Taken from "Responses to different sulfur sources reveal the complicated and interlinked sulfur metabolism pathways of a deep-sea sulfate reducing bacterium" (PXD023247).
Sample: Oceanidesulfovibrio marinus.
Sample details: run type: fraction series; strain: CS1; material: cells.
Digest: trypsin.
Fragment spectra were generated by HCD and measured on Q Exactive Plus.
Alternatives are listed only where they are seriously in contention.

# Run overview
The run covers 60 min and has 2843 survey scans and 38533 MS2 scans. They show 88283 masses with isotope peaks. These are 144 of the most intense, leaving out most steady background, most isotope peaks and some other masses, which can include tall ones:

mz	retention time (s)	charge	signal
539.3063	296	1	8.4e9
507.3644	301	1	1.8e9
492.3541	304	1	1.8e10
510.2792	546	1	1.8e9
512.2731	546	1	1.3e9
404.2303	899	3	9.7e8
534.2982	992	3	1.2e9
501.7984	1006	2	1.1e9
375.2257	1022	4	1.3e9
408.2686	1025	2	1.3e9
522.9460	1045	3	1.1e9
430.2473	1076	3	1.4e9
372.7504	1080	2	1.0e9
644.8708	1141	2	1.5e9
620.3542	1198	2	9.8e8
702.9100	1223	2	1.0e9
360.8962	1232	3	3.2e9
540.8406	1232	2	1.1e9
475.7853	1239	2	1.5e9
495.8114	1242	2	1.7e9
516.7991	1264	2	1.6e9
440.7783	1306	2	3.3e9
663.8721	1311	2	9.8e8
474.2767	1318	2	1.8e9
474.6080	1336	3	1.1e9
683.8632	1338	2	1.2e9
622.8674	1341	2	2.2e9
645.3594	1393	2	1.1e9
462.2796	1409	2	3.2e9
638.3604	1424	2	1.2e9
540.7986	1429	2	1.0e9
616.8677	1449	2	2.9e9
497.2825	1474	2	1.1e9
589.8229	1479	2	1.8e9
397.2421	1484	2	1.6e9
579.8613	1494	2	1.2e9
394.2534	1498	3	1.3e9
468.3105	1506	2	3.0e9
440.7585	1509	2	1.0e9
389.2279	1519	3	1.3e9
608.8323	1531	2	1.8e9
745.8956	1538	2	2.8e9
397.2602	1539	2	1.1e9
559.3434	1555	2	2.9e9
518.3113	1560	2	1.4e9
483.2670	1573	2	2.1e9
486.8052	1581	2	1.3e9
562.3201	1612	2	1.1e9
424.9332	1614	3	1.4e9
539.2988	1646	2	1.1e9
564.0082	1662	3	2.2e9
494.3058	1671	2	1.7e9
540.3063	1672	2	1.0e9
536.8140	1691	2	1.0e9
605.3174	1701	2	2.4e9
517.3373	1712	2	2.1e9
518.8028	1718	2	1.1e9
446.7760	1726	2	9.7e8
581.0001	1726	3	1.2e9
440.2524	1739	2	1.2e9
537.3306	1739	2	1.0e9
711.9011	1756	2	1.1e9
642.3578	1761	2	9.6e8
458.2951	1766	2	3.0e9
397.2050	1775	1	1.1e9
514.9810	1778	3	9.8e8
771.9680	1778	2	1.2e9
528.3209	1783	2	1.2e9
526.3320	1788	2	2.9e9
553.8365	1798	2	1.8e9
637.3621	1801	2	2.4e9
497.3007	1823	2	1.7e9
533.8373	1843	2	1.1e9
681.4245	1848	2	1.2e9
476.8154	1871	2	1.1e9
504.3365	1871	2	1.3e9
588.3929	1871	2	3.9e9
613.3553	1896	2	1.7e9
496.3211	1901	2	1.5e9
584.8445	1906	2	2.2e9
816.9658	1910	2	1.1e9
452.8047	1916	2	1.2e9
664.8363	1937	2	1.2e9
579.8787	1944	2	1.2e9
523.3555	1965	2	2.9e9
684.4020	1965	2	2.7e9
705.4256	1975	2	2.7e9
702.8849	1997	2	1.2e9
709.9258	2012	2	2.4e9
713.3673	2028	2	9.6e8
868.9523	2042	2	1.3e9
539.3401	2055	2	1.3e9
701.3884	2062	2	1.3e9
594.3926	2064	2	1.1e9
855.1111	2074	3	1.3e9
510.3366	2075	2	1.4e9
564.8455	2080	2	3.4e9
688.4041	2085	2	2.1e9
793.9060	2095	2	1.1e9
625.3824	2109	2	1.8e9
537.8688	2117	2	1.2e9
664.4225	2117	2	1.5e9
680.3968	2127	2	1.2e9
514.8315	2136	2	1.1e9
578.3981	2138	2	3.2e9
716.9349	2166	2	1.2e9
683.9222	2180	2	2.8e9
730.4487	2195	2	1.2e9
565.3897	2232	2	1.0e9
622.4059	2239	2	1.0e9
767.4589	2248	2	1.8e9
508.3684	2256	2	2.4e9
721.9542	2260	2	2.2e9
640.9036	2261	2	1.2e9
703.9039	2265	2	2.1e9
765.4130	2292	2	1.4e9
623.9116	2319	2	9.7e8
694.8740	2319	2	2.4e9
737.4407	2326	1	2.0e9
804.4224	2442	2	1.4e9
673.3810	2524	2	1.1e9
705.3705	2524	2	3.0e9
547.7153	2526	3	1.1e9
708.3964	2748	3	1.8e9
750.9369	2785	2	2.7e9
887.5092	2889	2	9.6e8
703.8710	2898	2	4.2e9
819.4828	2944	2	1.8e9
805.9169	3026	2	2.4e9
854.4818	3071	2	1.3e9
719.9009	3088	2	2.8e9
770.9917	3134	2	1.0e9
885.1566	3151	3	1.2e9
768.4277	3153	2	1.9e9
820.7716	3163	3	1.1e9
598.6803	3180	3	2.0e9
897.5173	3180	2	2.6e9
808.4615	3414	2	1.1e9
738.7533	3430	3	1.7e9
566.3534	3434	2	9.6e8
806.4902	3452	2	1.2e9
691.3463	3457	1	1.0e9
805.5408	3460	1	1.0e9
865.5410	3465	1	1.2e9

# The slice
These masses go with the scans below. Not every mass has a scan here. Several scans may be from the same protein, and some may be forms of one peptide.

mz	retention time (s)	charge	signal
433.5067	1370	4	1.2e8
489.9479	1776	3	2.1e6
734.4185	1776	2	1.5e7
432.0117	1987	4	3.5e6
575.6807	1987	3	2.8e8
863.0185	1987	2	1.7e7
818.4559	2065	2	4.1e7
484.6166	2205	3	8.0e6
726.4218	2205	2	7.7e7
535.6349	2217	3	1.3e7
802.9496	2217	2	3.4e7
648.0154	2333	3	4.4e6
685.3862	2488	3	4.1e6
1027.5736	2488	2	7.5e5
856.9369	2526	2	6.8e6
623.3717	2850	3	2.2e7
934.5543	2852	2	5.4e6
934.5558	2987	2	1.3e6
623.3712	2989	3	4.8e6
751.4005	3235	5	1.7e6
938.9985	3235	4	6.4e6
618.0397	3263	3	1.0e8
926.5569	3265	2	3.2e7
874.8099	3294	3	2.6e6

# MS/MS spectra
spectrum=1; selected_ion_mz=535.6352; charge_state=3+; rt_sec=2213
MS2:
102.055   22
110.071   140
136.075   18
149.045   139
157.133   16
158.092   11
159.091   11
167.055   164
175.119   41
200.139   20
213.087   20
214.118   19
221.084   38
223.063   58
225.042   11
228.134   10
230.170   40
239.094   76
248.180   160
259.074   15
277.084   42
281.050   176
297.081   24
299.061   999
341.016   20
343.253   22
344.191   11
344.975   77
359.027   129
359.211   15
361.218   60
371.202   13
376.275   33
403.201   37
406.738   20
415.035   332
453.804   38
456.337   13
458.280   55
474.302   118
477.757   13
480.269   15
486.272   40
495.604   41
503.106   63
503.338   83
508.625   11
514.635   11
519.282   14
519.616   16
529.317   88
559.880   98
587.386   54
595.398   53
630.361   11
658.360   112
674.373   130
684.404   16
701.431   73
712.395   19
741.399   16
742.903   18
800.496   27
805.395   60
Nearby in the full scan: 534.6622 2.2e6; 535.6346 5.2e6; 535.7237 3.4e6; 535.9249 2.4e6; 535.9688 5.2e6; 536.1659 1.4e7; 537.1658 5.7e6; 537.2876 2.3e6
Best hit: [+229.1629]-EVAEM[+15.9949]VNIISVR (almost certain, 99%)
Annotated peaks: imm. E at 102.06 | y1-NH3 at 158.09 | y1 at 175.12 | intact tag at 230.17 | y3-NH3 at 344.19 | b1 at 359.21 | y3 at 361.22 | b2 at 458.28 | y4 at 474.30 | b3 at 529.32 | y5 at 587.39 | a4 at 630.36 | b4 at 658.36 | y6-NH3 at 684.40 | y6 at 701.43 | b5-CH4SO at 741.40 | y7 at 800.50 | b5 at 805.40

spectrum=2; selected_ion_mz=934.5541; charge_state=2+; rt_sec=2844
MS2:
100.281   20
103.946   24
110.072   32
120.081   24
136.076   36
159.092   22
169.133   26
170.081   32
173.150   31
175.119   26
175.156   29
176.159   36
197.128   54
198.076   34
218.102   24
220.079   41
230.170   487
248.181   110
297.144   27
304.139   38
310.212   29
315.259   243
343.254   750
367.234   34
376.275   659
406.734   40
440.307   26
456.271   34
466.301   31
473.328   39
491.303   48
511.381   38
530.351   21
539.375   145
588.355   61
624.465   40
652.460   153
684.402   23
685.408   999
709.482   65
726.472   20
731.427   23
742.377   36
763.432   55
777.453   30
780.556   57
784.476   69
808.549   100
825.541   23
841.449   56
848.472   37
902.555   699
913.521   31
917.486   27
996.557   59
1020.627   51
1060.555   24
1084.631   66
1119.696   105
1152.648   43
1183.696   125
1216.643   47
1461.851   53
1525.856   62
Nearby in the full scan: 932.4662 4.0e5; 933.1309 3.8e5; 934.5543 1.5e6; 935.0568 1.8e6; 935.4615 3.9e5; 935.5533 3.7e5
Best hit: [+229.1629]-LPVIGVM[+15.9949]EVPPDK[+229.1629] (almost certain, 99%)
Annotated peaks: internal-PV-CO at 169.13 | internal-PV at 197.13 | intact tag at 230.17 | internal-PVI at 310.21 | a1 at 315.26 | b1 at 343.25 | internal-PVIG at 367.23 | y1 at 376.28 | b2 at 440.31 | internal-PVIGV at 466.30 | y2 at 491.30 | a3 at 511.38 | b3 at 539.38 | y3 at 588.36 | a4 at 624.47 | b4 at 652.46 | y4 at 685.41 | b5 at 709.48 | y12-CH4SO^2+ at 731.43 | y12^2+ at 763.43 | a6 at 780.56 | y5 at 784.48 | b6 at 808.55 | parent-CH4SO^2+ at 902.56 | y6 at 913.52 | y7-CH4SO at 996.56 | b8-CH4SO at 1020.63 | y7 at 1060.56 | b8 at 1084.63 | b9-CH4SO at 1119.70 | y9-CH4SO at 1152.65 | b9 at 1183.70 | y9 at 1216.64 | y12-CH4SO at 1461.85 | y12 at 1525.86

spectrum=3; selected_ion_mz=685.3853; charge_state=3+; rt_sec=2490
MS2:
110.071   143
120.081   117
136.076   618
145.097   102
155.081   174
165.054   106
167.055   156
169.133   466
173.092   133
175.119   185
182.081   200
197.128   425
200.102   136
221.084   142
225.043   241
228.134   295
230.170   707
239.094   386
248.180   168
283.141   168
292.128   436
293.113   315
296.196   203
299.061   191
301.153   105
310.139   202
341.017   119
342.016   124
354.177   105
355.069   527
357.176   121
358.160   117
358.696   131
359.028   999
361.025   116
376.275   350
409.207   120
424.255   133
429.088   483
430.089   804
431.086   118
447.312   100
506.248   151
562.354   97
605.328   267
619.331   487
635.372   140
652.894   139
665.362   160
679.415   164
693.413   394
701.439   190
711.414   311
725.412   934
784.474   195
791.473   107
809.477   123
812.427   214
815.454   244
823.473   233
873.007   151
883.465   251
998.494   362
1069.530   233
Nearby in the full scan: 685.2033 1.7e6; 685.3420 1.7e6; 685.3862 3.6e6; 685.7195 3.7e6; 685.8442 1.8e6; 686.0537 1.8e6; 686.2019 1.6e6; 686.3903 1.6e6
Best hit: [+229.1629]-EM[+15.9949]LPVYNK[+229.1629]PVVQY (almost certain, 99%)
Annotated peaks: imm. Y at 136.08 | y1 at 182.08 | intact tag at 230.17 | y2-H2O at 292.13 | y2-NH3 at 293.11 | internal-PVV at 296.20 | y2 at 310.14 | y3 at 409.21 | internal-PVVQ at 424.26 | b2 at 506.25 | y5 at 605.33 | b3 at 619.33 | internal-YNK[+229.1629] at 635.37 | b8^2+ at 725.41 | b5 at 815.45 | b10^2+ at 823.47 | b11^2+ at 873.01

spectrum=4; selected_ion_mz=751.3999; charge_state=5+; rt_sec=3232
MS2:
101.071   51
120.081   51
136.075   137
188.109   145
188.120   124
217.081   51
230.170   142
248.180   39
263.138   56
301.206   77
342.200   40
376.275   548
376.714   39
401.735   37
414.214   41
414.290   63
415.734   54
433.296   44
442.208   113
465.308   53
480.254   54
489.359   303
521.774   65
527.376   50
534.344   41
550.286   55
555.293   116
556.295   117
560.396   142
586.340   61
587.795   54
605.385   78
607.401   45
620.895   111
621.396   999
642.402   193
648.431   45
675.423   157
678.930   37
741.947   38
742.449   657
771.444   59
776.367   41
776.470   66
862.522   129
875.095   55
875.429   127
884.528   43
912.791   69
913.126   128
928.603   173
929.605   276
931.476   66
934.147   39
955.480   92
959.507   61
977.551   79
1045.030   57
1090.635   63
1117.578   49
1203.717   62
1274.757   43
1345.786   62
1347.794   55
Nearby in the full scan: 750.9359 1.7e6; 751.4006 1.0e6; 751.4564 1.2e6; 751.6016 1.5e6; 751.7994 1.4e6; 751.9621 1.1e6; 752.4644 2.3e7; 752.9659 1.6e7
Best hit: [+229.1629]-YVLM[+15.9949]PEIFEHLENVEPGHGGEIQLTDALK[+229.1629] (highly likely, 90%)
Annotated peaks: imm. Q at 101.07 | imm. F at 120.08 | imm. Y at 136.08 | intact tag at 230.17 | y1 at 376.28 | y2 at 489.36 | y3 at 560.40 | b3 at 605.39 | y4 at 675.42 | y5 at 776.47 | b21^3+ at 875.10 | b21^3+ M+1 at 875.43 | b22^3+ at 912.79 | b22^3+ M+1 at 913.13 | b23^3+ at 955.48 | b15^2+ at 1045.03

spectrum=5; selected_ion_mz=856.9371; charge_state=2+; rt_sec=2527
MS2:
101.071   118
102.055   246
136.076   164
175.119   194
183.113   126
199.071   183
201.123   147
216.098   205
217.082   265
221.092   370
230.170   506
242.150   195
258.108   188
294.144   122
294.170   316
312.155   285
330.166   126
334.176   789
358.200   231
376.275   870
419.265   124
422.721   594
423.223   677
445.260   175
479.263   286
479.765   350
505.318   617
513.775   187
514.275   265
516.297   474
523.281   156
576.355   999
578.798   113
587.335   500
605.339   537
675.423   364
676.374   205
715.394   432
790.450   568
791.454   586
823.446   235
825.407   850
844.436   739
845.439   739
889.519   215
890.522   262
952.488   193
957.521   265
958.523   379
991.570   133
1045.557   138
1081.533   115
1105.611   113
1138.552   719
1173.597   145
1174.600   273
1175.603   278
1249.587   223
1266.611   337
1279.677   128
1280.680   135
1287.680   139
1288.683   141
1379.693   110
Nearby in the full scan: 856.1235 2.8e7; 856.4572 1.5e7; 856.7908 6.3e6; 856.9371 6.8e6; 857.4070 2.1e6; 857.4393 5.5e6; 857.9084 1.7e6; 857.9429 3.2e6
Best hit: YGIIQGEEFAPGLYR (almost certain, 99%)
Annotated peaks: imm. Q at 101.07 | imm. E at 102.06 | imm. Y at 136.08 | y1 at 175.12 | b2 at 221.09 | b3 at 334.18 | y5 at 605.34 | y6 at 676.37 | y7 at 823.45 | y8 at 952.49 | y9 at 1081.53 | y10 at 1138.55 | y11-NH3 at 1249.59 | y11 at 1266.61 | y12 at 1379.69

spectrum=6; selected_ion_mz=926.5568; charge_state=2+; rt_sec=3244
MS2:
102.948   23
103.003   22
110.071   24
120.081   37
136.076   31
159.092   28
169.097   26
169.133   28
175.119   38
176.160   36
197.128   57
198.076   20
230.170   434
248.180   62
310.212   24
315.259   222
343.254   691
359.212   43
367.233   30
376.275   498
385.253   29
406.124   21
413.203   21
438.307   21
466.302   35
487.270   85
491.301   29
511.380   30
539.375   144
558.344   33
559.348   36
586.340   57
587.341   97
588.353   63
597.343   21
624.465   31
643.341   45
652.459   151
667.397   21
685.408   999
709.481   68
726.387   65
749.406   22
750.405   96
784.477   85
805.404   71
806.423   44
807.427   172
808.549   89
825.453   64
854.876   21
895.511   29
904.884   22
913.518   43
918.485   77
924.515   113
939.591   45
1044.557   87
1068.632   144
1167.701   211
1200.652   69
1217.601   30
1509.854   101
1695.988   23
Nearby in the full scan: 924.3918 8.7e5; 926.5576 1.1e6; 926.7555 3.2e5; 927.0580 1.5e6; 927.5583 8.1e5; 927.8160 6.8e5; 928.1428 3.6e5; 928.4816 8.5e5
Compared with scan 2, the neutral mass is about 15.99 Da lighter. Recurring here: scan 2's b5, b6, y1, y2, y3, y4, y5 and y6. Moved by the same mass: scan 2's b8 to 1068.63, b9 to 1167.70, y7 to 1044.56, y9 to 1200.65, y12 to 1509.85.
Best hit: [+229.1629]-LPVIGVMEVPPDK[+229.1629] (almost certain, 99%)
Annotated peaks: internal-PV-CO at 169.13 | internal-PV at 197.13 | intact tag at 230.17 | internal-PVI at 310.21 | a1 at 315.26 | b1 at 343.25 | internal-PVIG at 367.23 | y1 at 376.28 | internal-PVIGV at 466.30 | y2 at 491.30 | a3 at 511.38 | b3 at 539.38 | y3 at 588.35 | internal-PVIGVM at 597.34 | a4 at 624.47 | b4 at 652.46 | y4-H2O at 667.40 | y4 at 685.41 | b5 at 709.48 | y5 at 784.48 | b6 at 808.55 | y6-H2O at 895.51 | y6 at 913.52 | b7 at 939.59 | y7 at 1044.56 | b8 at 1068.63 | b9 at 1167.70 | y9 at 1200.65 | y12 at 1509.85

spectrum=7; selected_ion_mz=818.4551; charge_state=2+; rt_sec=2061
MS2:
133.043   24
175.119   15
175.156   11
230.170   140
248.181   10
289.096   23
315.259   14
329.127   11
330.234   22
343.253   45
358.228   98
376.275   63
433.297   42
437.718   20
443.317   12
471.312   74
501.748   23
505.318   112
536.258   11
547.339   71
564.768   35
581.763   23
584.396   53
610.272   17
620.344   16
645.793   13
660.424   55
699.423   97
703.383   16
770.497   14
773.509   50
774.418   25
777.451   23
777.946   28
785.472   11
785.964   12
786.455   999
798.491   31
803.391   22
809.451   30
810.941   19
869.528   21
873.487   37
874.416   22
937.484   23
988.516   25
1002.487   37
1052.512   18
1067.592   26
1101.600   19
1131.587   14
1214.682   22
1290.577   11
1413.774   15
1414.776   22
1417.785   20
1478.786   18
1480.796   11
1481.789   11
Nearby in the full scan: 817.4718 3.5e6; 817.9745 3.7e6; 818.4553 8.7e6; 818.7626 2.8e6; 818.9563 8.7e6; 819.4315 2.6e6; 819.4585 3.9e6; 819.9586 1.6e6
Best hit: [+229.1629]-QLIDVAM[+15.9949]DEK[+229.1629] (almost certain, 99%)
Annotated peaks: intact tag at 230.17 | a1 at 330.23 | b1 at 358.23 | y1 at 376.28 | a2 at 443.32 | b2 at 471.31 | y2 at 505.32 | b3 at 584.40 | y3 at 620.34 | b4 at 699.42 | y4-CH4SO at 703.38 | a5 at 770.50 | y5-CH4SO at 774.42 | parent-CH4SO^2+ at 786.46 | b5 at 798.49 | parent-H2O^2+ at 809.45 | b6 at 869.53 | y6-CH4SO at 873.49 | y6 at 937.48 | y7-CH4SO at 988.52 | y7 at 1052.51 | b8-CH4SO at 1067.59 | y8-CH4SO at 1101.60 | b8 at 1131.59 | y9-CH4SO at 1214.68

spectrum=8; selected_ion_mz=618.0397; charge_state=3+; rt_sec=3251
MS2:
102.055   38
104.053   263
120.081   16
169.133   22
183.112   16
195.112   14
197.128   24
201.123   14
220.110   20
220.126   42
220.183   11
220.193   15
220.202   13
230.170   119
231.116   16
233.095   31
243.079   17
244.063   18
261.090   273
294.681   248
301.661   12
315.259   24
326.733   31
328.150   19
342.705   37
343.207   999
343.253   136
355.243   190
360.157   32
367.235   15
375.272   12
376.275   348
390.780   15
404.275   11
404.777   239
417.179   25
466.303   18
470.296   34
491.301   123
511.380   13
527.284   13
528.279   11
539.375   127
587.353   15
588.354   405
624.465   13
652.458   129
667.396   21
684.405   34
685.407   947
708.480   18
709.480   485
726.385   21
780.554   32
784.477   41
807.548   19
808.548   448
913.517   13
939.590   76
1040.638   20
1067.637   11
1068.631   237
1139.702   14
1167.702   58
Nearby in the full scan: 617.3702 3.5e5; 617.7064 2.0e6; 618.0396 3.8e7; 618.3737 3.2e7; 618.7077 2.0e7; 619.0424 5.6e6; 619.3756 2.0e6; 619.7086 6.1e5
Same neutral mass as scan 6, in a different charge state and at about the same time. The peaks in common include that scan's b8, b9, y1, y2, y3, y4, y5 and y6.
Best hit: [+229.1629]-LPVIGVMEVPPDK[+229.1629] (almost certain, 99%)
Annotated peaks: imm. E at 102.06 | imm. M at 104.05 | internal-PV-CO at 169.13 | internal-PP at 195.11 | internal-PV at 197.13 | intact tag at 230.17 | internal-VM at 231.12 | internal-ME-CO at 233.10 | internal-ME-H2O at 243.08 | internal-ME at 261.09 | y3^2+ at 294.68 | a1 at 315.26 | y4^2+ at 343.21 | b1 at 343.25 | internal-VME at 360.16 | internal-PVIG at 367.24 | y1 at 376.28 | internal-GVME at 417.18 | internal-PVIGV at 466.30 | y2 at 491.30 | a3 at 511.38 | b3 at 539.38 | y3 at 588.35 | a4 at 624.47 | b4 at 652.46 | y4-H2O at 667.40 | y4 at 685.41 | b5 at 709.48 | a6 at 780.55 | y5 at 784.48 | b6 at 808.55 | y6 at 913.52 | b7 at 939.59 | a8 at 1040.64 | b8 at 1068.63 | a9 at 1139.70 | b9 at 1167.70

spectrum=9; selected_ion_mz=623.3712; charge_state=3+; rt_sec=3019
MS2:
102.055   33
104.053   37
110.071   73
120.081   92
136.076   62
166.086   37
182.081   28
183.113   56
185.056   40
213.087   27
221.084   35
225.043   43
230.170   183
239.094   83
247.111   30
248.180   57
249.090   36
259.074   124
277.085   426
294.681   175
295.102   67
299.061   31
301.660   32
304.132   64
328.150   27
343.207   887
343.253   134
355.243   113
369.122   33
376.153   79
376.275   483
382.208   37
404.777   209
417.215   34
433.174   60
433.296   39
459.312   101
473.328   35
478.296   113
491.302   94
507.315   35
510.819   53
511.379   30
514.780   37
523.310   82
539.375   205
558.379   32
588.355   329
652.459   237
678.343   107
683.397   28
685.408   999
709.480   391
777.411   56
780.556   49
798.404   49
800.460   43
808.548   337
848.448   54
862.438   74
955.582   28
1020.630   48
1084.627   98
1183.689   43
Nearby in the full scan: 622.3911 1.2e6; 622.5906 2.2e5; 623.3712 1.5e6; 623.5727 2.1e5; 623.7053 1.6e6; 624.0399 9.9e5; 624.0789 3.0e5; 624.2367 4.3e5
The same neutral mass as scan 2, in a different charge state, but 3 min later. The peaks in common include scan 2's b5, b6, b8, b9, y1, y2, y3 and y4.
Best hit: [+229.1629]-LPVIGVM[+15.9949]EVPPDK[+229.1629] (almost certain, 99%)
Annotated peaks: imm. E at 102.06 | imm. M at 104.05 | internal-PD at 213.09 | intact tag at 230.17 | internal-VM[+15.9949] at 247.11 | internal-M[+15.9949]E-CO at 249.09 | internal-M[+15.9949]E-H2O at 259.07 | internal-M[+15.9949]E at 277.09 | y3^2+ at 294.68 | internal-GVM[+15.9949] at 304.13 | y4^2+ at 343.21 | b1 at 343.25 | internal-VM[+15.9949]E at 376.15 | y1 at 376.28 | internal-IGVM[+15.9949] at 417.22 | internal-GVM[+15.9949]E at 433.17 | y2 at 491.30 | a3 at 511.38 | b3 at 539.38 | y3 at 588.36 | b4 at 652.46 | y4 at 685.41 | b5 at 709.48 | a6 at 780.56 | b6 at 808.55 | b7 at 955.58 | b8-CH4SO at 1020.63 | b8 at 1084.63 | b9 at 1183.69

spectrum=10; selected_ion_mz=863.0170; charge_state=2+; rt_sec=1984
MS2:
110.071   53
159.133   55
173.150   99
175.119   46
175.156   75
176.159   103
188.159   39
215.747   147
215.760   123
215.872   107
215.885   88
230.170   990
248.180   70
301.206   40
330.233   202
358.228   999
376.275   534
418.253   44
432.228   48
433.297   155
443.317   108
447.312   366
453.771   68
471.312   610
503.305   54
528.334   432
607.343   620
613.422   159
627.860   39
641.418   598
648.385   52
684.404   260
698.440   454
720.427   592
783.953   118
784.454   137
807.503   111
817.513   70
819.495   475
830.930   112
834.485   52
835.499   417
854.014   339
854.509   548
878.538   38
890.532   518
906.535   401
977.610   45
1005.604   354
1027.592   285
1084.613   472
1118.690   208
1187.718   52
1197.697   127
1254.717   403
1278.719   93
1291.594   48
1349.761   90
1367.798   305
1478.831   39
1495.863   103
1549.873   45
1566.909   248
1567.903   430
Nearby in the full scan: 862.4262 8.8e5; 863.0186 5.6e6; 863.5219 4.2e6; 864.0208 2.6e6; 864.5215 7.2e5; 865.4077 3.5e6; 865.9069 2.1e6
Best hit: [+229.1629]-QLGLGHAVLC[+57.0215]AK[+229.1629] (almost certain, 99%)
Annotated peaks: imm. H at 110.07 | intact tag at 230.17 | a1 at 330.23 | b1 at 358.23 | y1 at 376.28 | b6^2+ at 418.25 | a2 at 443.32 | y2 at 447.31 | b7^2+ at 453.77 | b2 at 471.31 | b8^2+ at 503.31 | b3 at 528.33 | y3 at 607.34 | a4 at 613.42 | y10^2+ at 627.86 | b4 at 641.42 | y11^2+ at 684.40 | b5 at 698.44 | y4 at 720.43 | a6 at 807.50 | y5 at 819.50 | b6 at 835.50 | parent-H2O^2+ at 854.01 | parent-NH3^2+ at 854.51 | a7 at 878.54 | y6 at 890.53 | b7 at 906.54 | a8 at 977.61 | b8 at 1005.60 | y7 at 1027.59 | y8 at 1084.61 | b9 at 1118.69 | y9 at 1197.70 | y10 at 1254.72 | b10 at 1278.72 | b11 at 1349.76 | y11 at 1367.80

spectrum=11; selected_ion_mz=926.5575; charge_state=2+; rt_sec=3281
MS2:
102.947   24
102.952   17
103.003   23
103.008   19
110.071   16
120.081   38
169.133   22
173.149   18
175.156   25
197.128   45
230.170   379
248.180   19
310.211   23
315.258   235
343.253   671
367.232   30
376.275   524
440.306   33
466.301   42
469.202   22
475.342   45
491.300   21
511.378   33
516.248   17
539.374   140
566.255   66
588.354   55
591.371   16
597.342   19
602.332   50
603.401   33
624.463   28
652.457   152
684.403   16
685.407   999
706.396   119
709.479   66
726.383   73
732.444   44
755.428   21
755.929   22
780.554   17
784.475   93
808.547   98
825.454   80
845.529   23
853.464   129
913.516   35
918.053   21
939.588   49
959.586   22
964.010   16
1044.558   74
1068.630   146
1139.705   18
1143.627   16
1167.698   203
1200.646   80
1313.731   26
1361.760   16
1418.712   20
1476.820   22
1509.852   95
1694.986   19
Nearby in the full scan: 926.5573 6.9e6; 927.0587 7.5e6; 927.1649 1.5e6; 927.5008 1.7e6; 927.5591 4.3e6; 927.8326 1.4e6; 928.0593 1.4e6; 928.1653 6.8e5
The same precursor as scan 6. Shared peaks include that scan's y2, y3, y4, y5, y6, y7, y9 and y12.
Best hit: [+229.1629]-LPVIGVMEVPPDK[+229.1629] (almost certain, 99%)
Annotated peaks: internal-PV-CO at 169.13 | internal-PV at 197.13 | intact tag at 230.17 | internal-PVI at 310.21 | a1 at 315.26 | b1 at 343.25 | internal-PVIG at 367.23 | y1 at 376.28 | b2 at 440.31 | internal-PVIGV at 466.30 | y2 at 491.30 | a3 at 511.38 | b3 at 539.37 | y3 at 588.35 | internal-PVIGVM at 597.34 | a4 at 624.46 | b4 at 652.46 | y4 at 685.41 | b5 at 709.48 | y12^2+ at 755.43 | y12^2+ M+1 at 755.93 | a6 at 780.55 | y5 at 784.48 | b6 at 808.55 | y6 at 913.52 | b7 at 939.59 | y7 at 1044.56 | b8 at 1068.63 | a9 at 1139.71 | y8 at 1143.63 | b9 at 1167.70 | y9 at 1200.65 | y10 at 1313.73 | b12 at 1476.82 | y12 at 1509.85
Probably co-isolated: [+229.1629]-TFIDFPPQQDPASFNLEQVK[+229.1629]/3 at m/z 927.17, with y2 at 475.34 | b3 at 591.37 | y3 at 603.40 | b4 at 706.40 | y4 at 732.44 | y5 at 845.53 | b5 at 853.46 | y10 at 1361.76 | b10 at 1418.71

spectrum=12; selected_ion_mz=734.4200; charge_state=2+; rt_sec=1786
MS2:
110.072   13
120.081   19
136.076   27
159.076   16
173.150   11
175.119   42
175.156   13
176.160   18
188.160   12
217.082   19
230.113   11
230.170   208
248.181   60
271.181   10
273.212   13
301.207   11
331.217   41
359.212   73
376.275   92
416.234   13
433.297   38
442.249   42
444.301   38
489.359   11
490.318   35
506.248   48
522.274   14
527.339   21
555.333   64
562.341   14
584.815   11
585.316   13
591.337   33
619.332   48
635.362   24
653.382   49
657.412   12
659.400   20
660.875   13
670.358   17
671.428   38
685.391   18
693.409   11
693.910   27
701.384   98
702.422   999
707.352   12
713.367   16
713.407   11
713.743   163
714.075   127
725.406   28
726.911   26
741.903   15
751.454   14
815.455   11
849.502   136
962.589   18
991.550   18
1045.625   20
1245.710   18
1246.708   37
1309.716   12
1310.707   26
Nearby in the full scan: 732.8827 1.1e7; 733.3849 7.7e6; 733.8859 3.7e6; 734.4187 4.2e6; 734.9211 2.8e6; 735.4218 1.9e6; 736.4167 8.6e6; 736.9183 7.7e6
Relative to scan 3, this peptide measures about 586.31 Da lighter. Recurring here: scan 3's b2, b3 and b5.
Best hit: [+229.1629]-EM[+15.9949]LPVYNK[+229.1629] (almost certain, 99%)
Annotated peaks: imm. Y at 136.08 | intact tag at 230.17 | a1 at 331.22 | b1 at 359.21 | y1 at 376.28 | b2-CH4SO at 442.25 | y2 at 490.32 | b2 at 506.25 | b3-CH4SO at 555.33 | a3 at 591.34 | b3 at 619.33 | y3 at 653.38 | parent-CH4SO^2+ at 702.42 | parent-H2O^2+ at 725.41 | b5-CH4SO at 751.45 | b5 at 815.46 | y5 at 849.50 | y6 at 962.59 | y7-CH4SO at 1045.63

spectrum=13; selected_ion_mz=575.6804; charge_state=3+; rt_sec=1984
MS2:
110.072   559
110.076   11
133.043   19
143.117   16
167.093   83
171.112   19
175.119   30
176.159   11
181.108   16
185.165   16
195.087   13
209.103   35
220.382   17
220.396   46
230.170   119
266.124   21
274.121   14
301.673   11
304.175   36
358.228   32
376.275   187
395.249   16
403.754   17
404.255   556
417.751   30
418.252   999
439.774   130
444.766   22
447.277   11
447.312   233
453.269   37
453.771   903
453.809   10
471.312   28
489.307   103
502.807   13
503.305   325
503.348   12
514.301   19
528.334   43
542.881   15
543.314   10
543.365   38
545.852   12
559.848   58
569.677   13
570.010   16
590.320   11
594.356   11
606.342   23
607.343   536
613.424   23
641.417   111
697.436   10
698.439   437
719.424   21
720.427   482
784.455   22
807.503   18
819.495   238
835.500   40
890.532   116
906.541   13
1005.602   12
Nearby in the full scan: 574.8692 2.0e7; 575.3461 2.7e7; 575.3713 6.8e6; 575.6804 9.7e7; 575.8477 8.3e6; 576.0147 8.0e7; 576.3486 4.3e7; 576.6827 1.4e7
Same neutral mass as scan 10, at another charge and at about the same time. Recurring here: that scan's b8, b8^2+, y1, y2, y3, y4, y5 and y6.
Best hit: [+229.1629]-QLGLGHAVLC[+57.0215]AK[+229.1629] (almost certain, 99%)
Annotated peaks: imm. H at 110.07 | imm. C(cam) at 133.04 | internal-LG-CO at 143.12 | internal-GH-CO at 167.09 | internal-LG at 171.11 | internal-HA-CO at 181.11 | internal-GH at 195.09 | internal-HA at 209.10 | intact tag at 230.17 | internal-GHA at 266.12 | internal-LC[+57.0215] at 274.12 | y3^2+ at 304.18 | b1 at 358.23 | y1 at 376.28 | b6^2+ at 418.25 | b7-H2O^2+ at 444.77 | y2 at 447.31 | b7^2+ at 453.77 | b2 at 471.31 | b8^2+ at 503.31 | y7^2+ at 514.30 | b3 at 528.33 | b9^2+ at 559.85 | parent-H2O^3+ at 569.68 | parent-H2O^3+ M+1 at 570.01 | y3-NH3 at 590.32 | y3 at 607.34 | a4 at 613.42 | b4 at 641.42 | b5 at 698.44 | y4 at 720.43 | a6 at 807.50 | y5 at 819.50 | b6 at 835.50 | y6 at 890.53 | b7 at 906.54 | b8 at 1005.60

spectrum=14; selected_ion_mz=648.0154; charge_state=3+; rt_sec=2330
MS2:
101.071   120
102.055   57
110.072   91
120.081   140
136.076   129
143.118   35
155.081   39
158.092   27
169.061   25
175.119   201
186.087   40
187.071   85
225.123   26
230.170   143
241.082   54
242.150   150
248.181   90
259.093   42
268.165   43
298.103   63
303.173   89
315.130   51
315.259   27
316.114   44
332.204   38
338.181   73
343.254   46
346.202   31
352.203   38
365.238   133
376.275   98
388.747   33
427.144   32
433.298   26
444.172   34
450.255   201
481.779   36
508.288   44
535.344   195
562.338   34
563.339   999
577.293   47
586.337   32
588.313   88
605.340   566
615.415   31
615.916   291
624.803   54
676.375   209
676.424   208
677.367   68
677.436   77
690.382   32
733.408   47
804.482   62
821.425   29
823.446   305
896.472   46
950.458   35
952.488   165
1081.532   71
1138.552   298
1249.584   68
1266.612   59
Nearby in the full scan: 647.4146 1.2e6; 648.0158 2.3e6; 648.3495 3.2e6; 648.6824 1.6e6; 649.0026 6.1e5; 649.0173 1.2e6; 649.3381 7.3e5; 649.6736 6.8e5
Compared with scan 5, this peptide measures about 229.16 Da heavier. The peaks in common include that scan's y1, y5, y6, y7, y8, y9, y10 and y11. Shifted by that mass: that scan's b2 to 450.26, b3 to 563.34.
Best hit: [+229.1629]-YGIIQGEEFAPGLYR (almost certain, 99%)
Annotated peaks: imm. Q at 101.07 | imm. E at 102.06 | imm. F at 120.08 | imm. Y at 136.08 | internal-PG at 155.08 | y1-NH3 at 158.09 | internal-GE-H2O at 169.06 | y1 at 175.12 | internal-QG at 186.09 | internal-GE at 187.07 | intact tag at 230.17 | internal-EE-H2O at 241.08 | internal-IQ at 242.15 | internal-EE at 259.09 | internal-PGL at 268.17 | internal-GEE-H2O at 298.10 | y5^2+ at 303.17 | internal-QGE at 315.13 | internal-GEE at 316.11 | y2 at 338.18 | a1 at 365.24 | internal-QGEE at 444.17 | b2 at 450.26 | y4 at 508.29 | a3 at 535.34 | b3 at 563.34 | y5-NH3 at 588.31 | y5 at 605.34 | y11-H2O^2+ at 624.80 | y6 at 676.38 | b4 at 676.42 | b5 at 804.48 | y7 at 823.45 | y8 at 952.49 | y9 at 1081.53 | y10 at 1138.55 | y11-NH3 at 1249.58 | y11 at 1266.61
Probably co-isolated: [+229.1629]-VQEFYVEMLHQHR/3 at m/z 649.00, with y4 at 577.29 | b3 at 586.34 | y5 at 690.38 | b4 at 733.41 | y6 at 821.43 | b5 at 896.47 | y7 at 950.46

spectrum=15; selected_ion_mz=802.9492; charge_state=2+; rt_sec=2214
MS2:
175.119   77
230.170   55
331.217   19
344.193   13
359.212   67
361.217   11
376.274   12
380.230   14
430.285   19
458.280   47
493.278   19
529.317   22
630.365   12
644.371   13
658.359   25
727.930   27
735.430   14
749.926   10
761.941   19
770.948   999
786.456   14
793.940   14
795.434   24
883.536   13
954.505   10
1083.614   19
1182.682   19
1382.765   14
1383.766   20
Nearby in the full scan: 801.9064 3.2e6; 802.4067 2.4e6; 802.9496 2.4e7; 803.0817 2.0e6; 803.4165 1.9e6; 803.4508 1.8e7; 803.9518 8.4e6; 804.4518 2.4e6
Same neutral mass as scan 1, in a different charge state and at about the same time. Recurring here: scan 1's b1, b2, b3, b4, y1 and y3.
Best hit: [+229.1629]-EVAEM[+15.9949]VNIISVR (almost certain, 99%)
Annotated peaks: y1 at 175.12 | intact tag at 230.17 | a1 at 331.22 | y3-NH3 at 344.19 | b1 at 359.21 | y3 at 361.22 | a2 at 430.29 | b2 at 458.28 | b3 at 529.32 | a4 at 630.37 | b4 at 658.36 | parent-CH4SO^2+ at 770.95 | parent-H2O^2+ at 793.94 | y8-CH4SO at 883.54 | b7-CH4SO at 954.51 | y10-CH4SO at 1083.61 | y11-CH4SO at 1182.68

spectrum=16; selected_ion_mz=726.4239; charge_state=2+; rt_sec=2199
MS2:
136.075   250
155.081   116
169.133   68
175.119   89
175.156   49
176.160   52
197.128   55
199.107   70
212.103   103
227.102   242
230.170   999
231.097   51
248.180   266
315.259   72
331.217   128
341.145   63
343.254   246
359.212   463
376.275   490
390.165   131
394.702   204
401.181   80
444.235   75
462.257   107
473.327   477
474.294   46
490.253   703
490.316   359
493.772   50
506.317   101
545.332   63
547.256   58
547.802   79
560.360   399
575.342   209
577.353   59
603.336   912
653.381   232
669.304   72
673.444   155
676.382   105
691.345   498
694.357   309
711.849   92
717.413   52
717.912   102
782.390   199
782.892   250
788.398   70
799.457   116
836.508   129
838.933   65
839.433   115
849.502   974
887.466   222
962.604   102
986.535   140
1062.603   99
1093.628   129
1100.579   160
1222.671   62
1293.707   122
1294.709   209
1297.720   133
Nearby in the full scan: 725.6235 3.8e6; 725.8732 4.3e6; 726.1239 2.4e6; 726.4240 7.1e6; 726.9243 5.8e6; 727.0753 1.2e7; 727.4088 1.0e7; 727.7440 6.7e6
Relative to scan 12, the neutral mass is about 15.99 Da lighter. Recurring here: that scan's b1, y1, y2, y3 and y5. Shifted by that mass: that scan's b2 to 490.25, b3 to 603.34, b5 to 799.46.
Best hit: [+229.1629]-EMLPVYNK[+229.1629] (almost certain, 99%)
Annotated peaks: imm. Y at 136.08 | internal-PV-CO at 169.13 | internal-PV at 197.13 | intact tag at 230.17 | a1 at 331.22 | b1 at 359.21 | y1 at 376.28 | a2 at 462.26 | b2 at 490.25 | y2 at 490.32 | a3 at 575.34 | b3 at 603.34 | y3 at 653.38 | parent-H2O^2+ at 717.41 | parent-NH3^2+ at 717.91 | b5 at 799.46 | y5 at 849.50 | y7 at 1093.63

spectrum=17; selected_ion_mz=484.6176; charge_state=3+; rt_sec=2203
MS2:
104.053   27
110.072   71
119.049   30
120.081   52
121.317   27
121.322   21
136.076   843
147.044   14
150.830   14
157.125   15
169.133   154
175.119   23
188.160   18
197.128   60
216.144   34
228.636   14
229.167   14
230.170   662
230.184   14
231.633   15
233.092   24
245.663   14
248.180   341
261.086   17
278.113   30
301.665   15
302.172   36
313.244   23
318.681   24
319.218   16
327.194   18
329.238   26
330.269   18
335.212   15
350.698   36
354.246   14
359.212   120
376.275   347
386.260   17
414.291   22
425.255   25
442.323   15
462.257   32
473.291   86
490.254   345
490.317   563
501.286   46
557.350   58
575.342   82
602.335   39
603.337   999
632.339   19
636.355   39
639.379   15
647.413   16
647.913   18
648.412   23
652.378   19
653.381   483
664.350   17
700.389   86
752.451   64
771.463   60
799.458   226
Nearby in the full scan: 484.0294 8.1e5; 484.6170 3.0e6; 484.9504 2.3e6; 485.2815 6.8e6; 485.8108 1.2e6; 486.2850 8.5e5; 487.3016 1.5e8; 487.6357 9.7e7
The same neutral mass as scan 16, in a different charge state and at about the same time. Shared peaks include scan 16's b1, b2, b3, b5, y1, y2 and y3.
Best hit: [+229.1629]-EMLPVYNK[+229.1629] (almost certain, 99%)
Annotated peaks: imm. M at 104.05 | imm. Y at 136.08 | internal-PV-CO at 169.13 | internal-PV at 197.13 | intact tag at 230.17 | y2^2+ at 245.66 | internal-YN at 278.11 | y3-NH3^2+ at 318.68 | y3^2+ at 327.19 | b1 at 359.21 | y1 at 376.28 | y5^2+ at 425.26 | a2 at 462.26 | y2-NH3 at 473.29 | b2 at 490.25 | y2 at 490.32 | a3 at 575.34 | b3 at 603.34 | y3-NH3 at 636.36 | y3 at 653.38 | b4 at 700.39 | y4 at 752.45 | a5 at 771.46 | b5 at 799.46

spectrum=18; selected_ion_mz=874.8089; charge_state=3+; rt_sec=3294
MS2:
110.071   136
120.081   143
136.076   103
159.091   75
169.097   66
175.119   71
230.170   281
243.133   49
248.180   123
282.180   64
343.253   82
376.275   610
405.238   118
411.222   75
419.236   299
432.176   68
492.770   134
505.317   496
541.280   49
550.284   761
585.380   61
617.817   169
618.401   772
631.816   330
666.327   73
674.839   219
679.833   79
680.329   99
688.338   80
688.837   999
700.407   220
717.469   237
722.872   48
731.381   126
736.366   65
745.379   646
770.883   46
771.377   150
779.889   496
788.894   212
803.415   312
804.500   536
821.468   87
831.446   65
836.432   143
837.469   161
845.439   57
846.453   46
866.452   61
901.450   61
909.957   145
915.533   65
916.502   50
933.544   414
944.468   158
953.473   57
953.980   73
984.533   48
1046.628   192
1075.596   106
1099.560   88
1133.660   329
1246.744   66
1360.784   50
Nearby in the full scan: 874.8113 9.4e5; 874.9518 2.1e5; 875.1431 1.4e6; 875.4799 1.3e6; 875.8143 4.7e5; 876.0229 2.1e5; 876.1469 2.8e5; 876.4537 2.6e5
Best hit: [+229.1629]-IIEDHFDYNLSLESVLEK[+229.1629] (almost certain, 99%)
Annotated peaks: imm. H at 110.07 | imm. F at 120.08 | imm. Y at 136.08 | intact tag at 230.17 | internal-IE at 243.13 | b1 at 343.25 | y1 at 376.28 | b5^2+ at 419.24 | b6^2+ at 492.77 | y2 at 505.32 | b7-H2O^2+ at 541.28 | b7^2+ at 550.28 | b3 at 585.38 | y3 at 618.40 | b8^2+ at 631.82 | b9-H2O^2+ at 679.83 | b9-NH3^2+ at 680.33 | b9^2+ at 688.84 | b4 at 700.41 | y4 at 717.47 | b10^2+ at 745.38 | b11-H2O^2+ at 779.89 | b11^2+ at 788.89 | y5 at 804.50 | b12-H2O^2+ at 836.43 | b5 at 837.47 | b12^2+ at 845.44 | b13-NH3^2+ at 901.45 | b13^2+ at 909.96 | y6-H2O at 915.53 | y6 at 933.54 | b14-H2O^2+ at 944.47 | b14^2+ at 953.47 | b14^2+ M+1 at 953.98 | b6 at 984.53 | y7 at 1046.63 | b7 at 1099.56 | y8 at 1133.66 | y9 at 1246.74 | y10 at 1360.78

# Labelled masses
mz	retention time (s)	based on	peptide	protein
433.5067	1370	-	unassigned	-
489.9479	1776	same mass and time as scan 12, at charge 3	[+229.1629]-EM[+15.9949]LPVYNK[+229.1629]	galU
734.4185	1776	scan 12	[+229.1629]-EM[+15.9949]LPVYNK[+229.1629]	galU
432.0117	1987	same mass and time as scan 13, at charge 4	[+229.1629]-QLGLGHAVLC[+57.0215]AK[+229.1629]	galU
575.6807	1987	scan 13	[+229.1629]-QLGLGHAVLC[+57.0215]AK[+229.1629]	galU
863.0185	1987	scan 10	[+229.1629]-QLGLGHAVLC[+57.0215]AK[+229.1629]	galU
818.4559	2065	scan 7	[+229.1629]-QLIDVAM[+15.9949]DEK[+229.1629]	galU
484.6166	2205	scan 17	[+229.1629]-EMLPVYNK[+229.1629]	galU
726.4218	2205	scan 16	[+229.1629]-EMLPVYNK[+229.1629]	galU
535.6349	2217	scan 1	[+229.1629]-EVAEM[+15.9949]VNIISVR	galU
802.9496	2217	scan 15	[+229.1629]-EVAEM[+15.9949]VNIISVR	galU
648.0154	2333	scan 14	[+229.1629]-YGIIQGEEFAPGLYR	galU
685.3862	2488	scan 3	[+229.1629]-EM[+15.9949]LPVYNK[+229.1629]PVVQY	galU
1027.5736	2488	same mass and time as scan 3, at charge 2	[+229.1629]-EM[+15.9949]LPVYNK[+229.1629]PVVQY	galU
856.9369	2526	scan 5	YGIIQGEEFAPGLYR	galU
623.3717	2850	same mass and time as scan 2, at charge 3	[+229.1629]-LPVIGVM[+15.9949]EVPPDK[+229.1629]	galU
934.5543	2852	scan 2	[+229.1629]-LPVIGVM[+15.9949]EVPPDK[+229.1629]	galU
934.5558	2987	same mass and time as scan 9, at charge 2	[+229.1629]-LPVIGVM[+15.9949]EVPPDK[+229.1629]	galU
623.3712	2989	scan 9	[+229.1629]-LPVIGVM[+15.9949]EVPPDK[+229.1629]	galU
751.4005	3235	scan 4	[+229.1629]-YVLM[+15.9949]PEIFEHLENVEPGHGGEIQLTDALK[+229.1629]	galU
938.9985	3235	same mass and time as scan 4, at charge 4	[+229.1629]-YVLM[+15.9949]PEIFEHLENVEPGHGGEIQLTDALK[+229.1629]	galU
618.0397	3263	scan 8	[+229.1629]-LPVIGVMEVPPDK[+229.1629]	galU
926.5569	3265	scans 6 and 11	[+229.1629]-LPVIGVMEVPPDK[+229.1629]	galU
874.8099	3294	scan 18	[+229.1629]-IIEDHFDYNLSLESVLEK[+229.1629]	galU

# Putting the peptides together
- Scans 1, 2, 3, 4, 5, 6, 7, 8, 9, 10, 11, 12, 13, 14, 15, 16, 17 and 18: 9 peptides of UTP--glucose-1-phosphate uridylyltransferase (galU, A0A6P1ZF85). These scans cover residues 27-39, 62-79, 91-102, 106-117, 143-165, 169-183 and 206-234 of its 289 residues.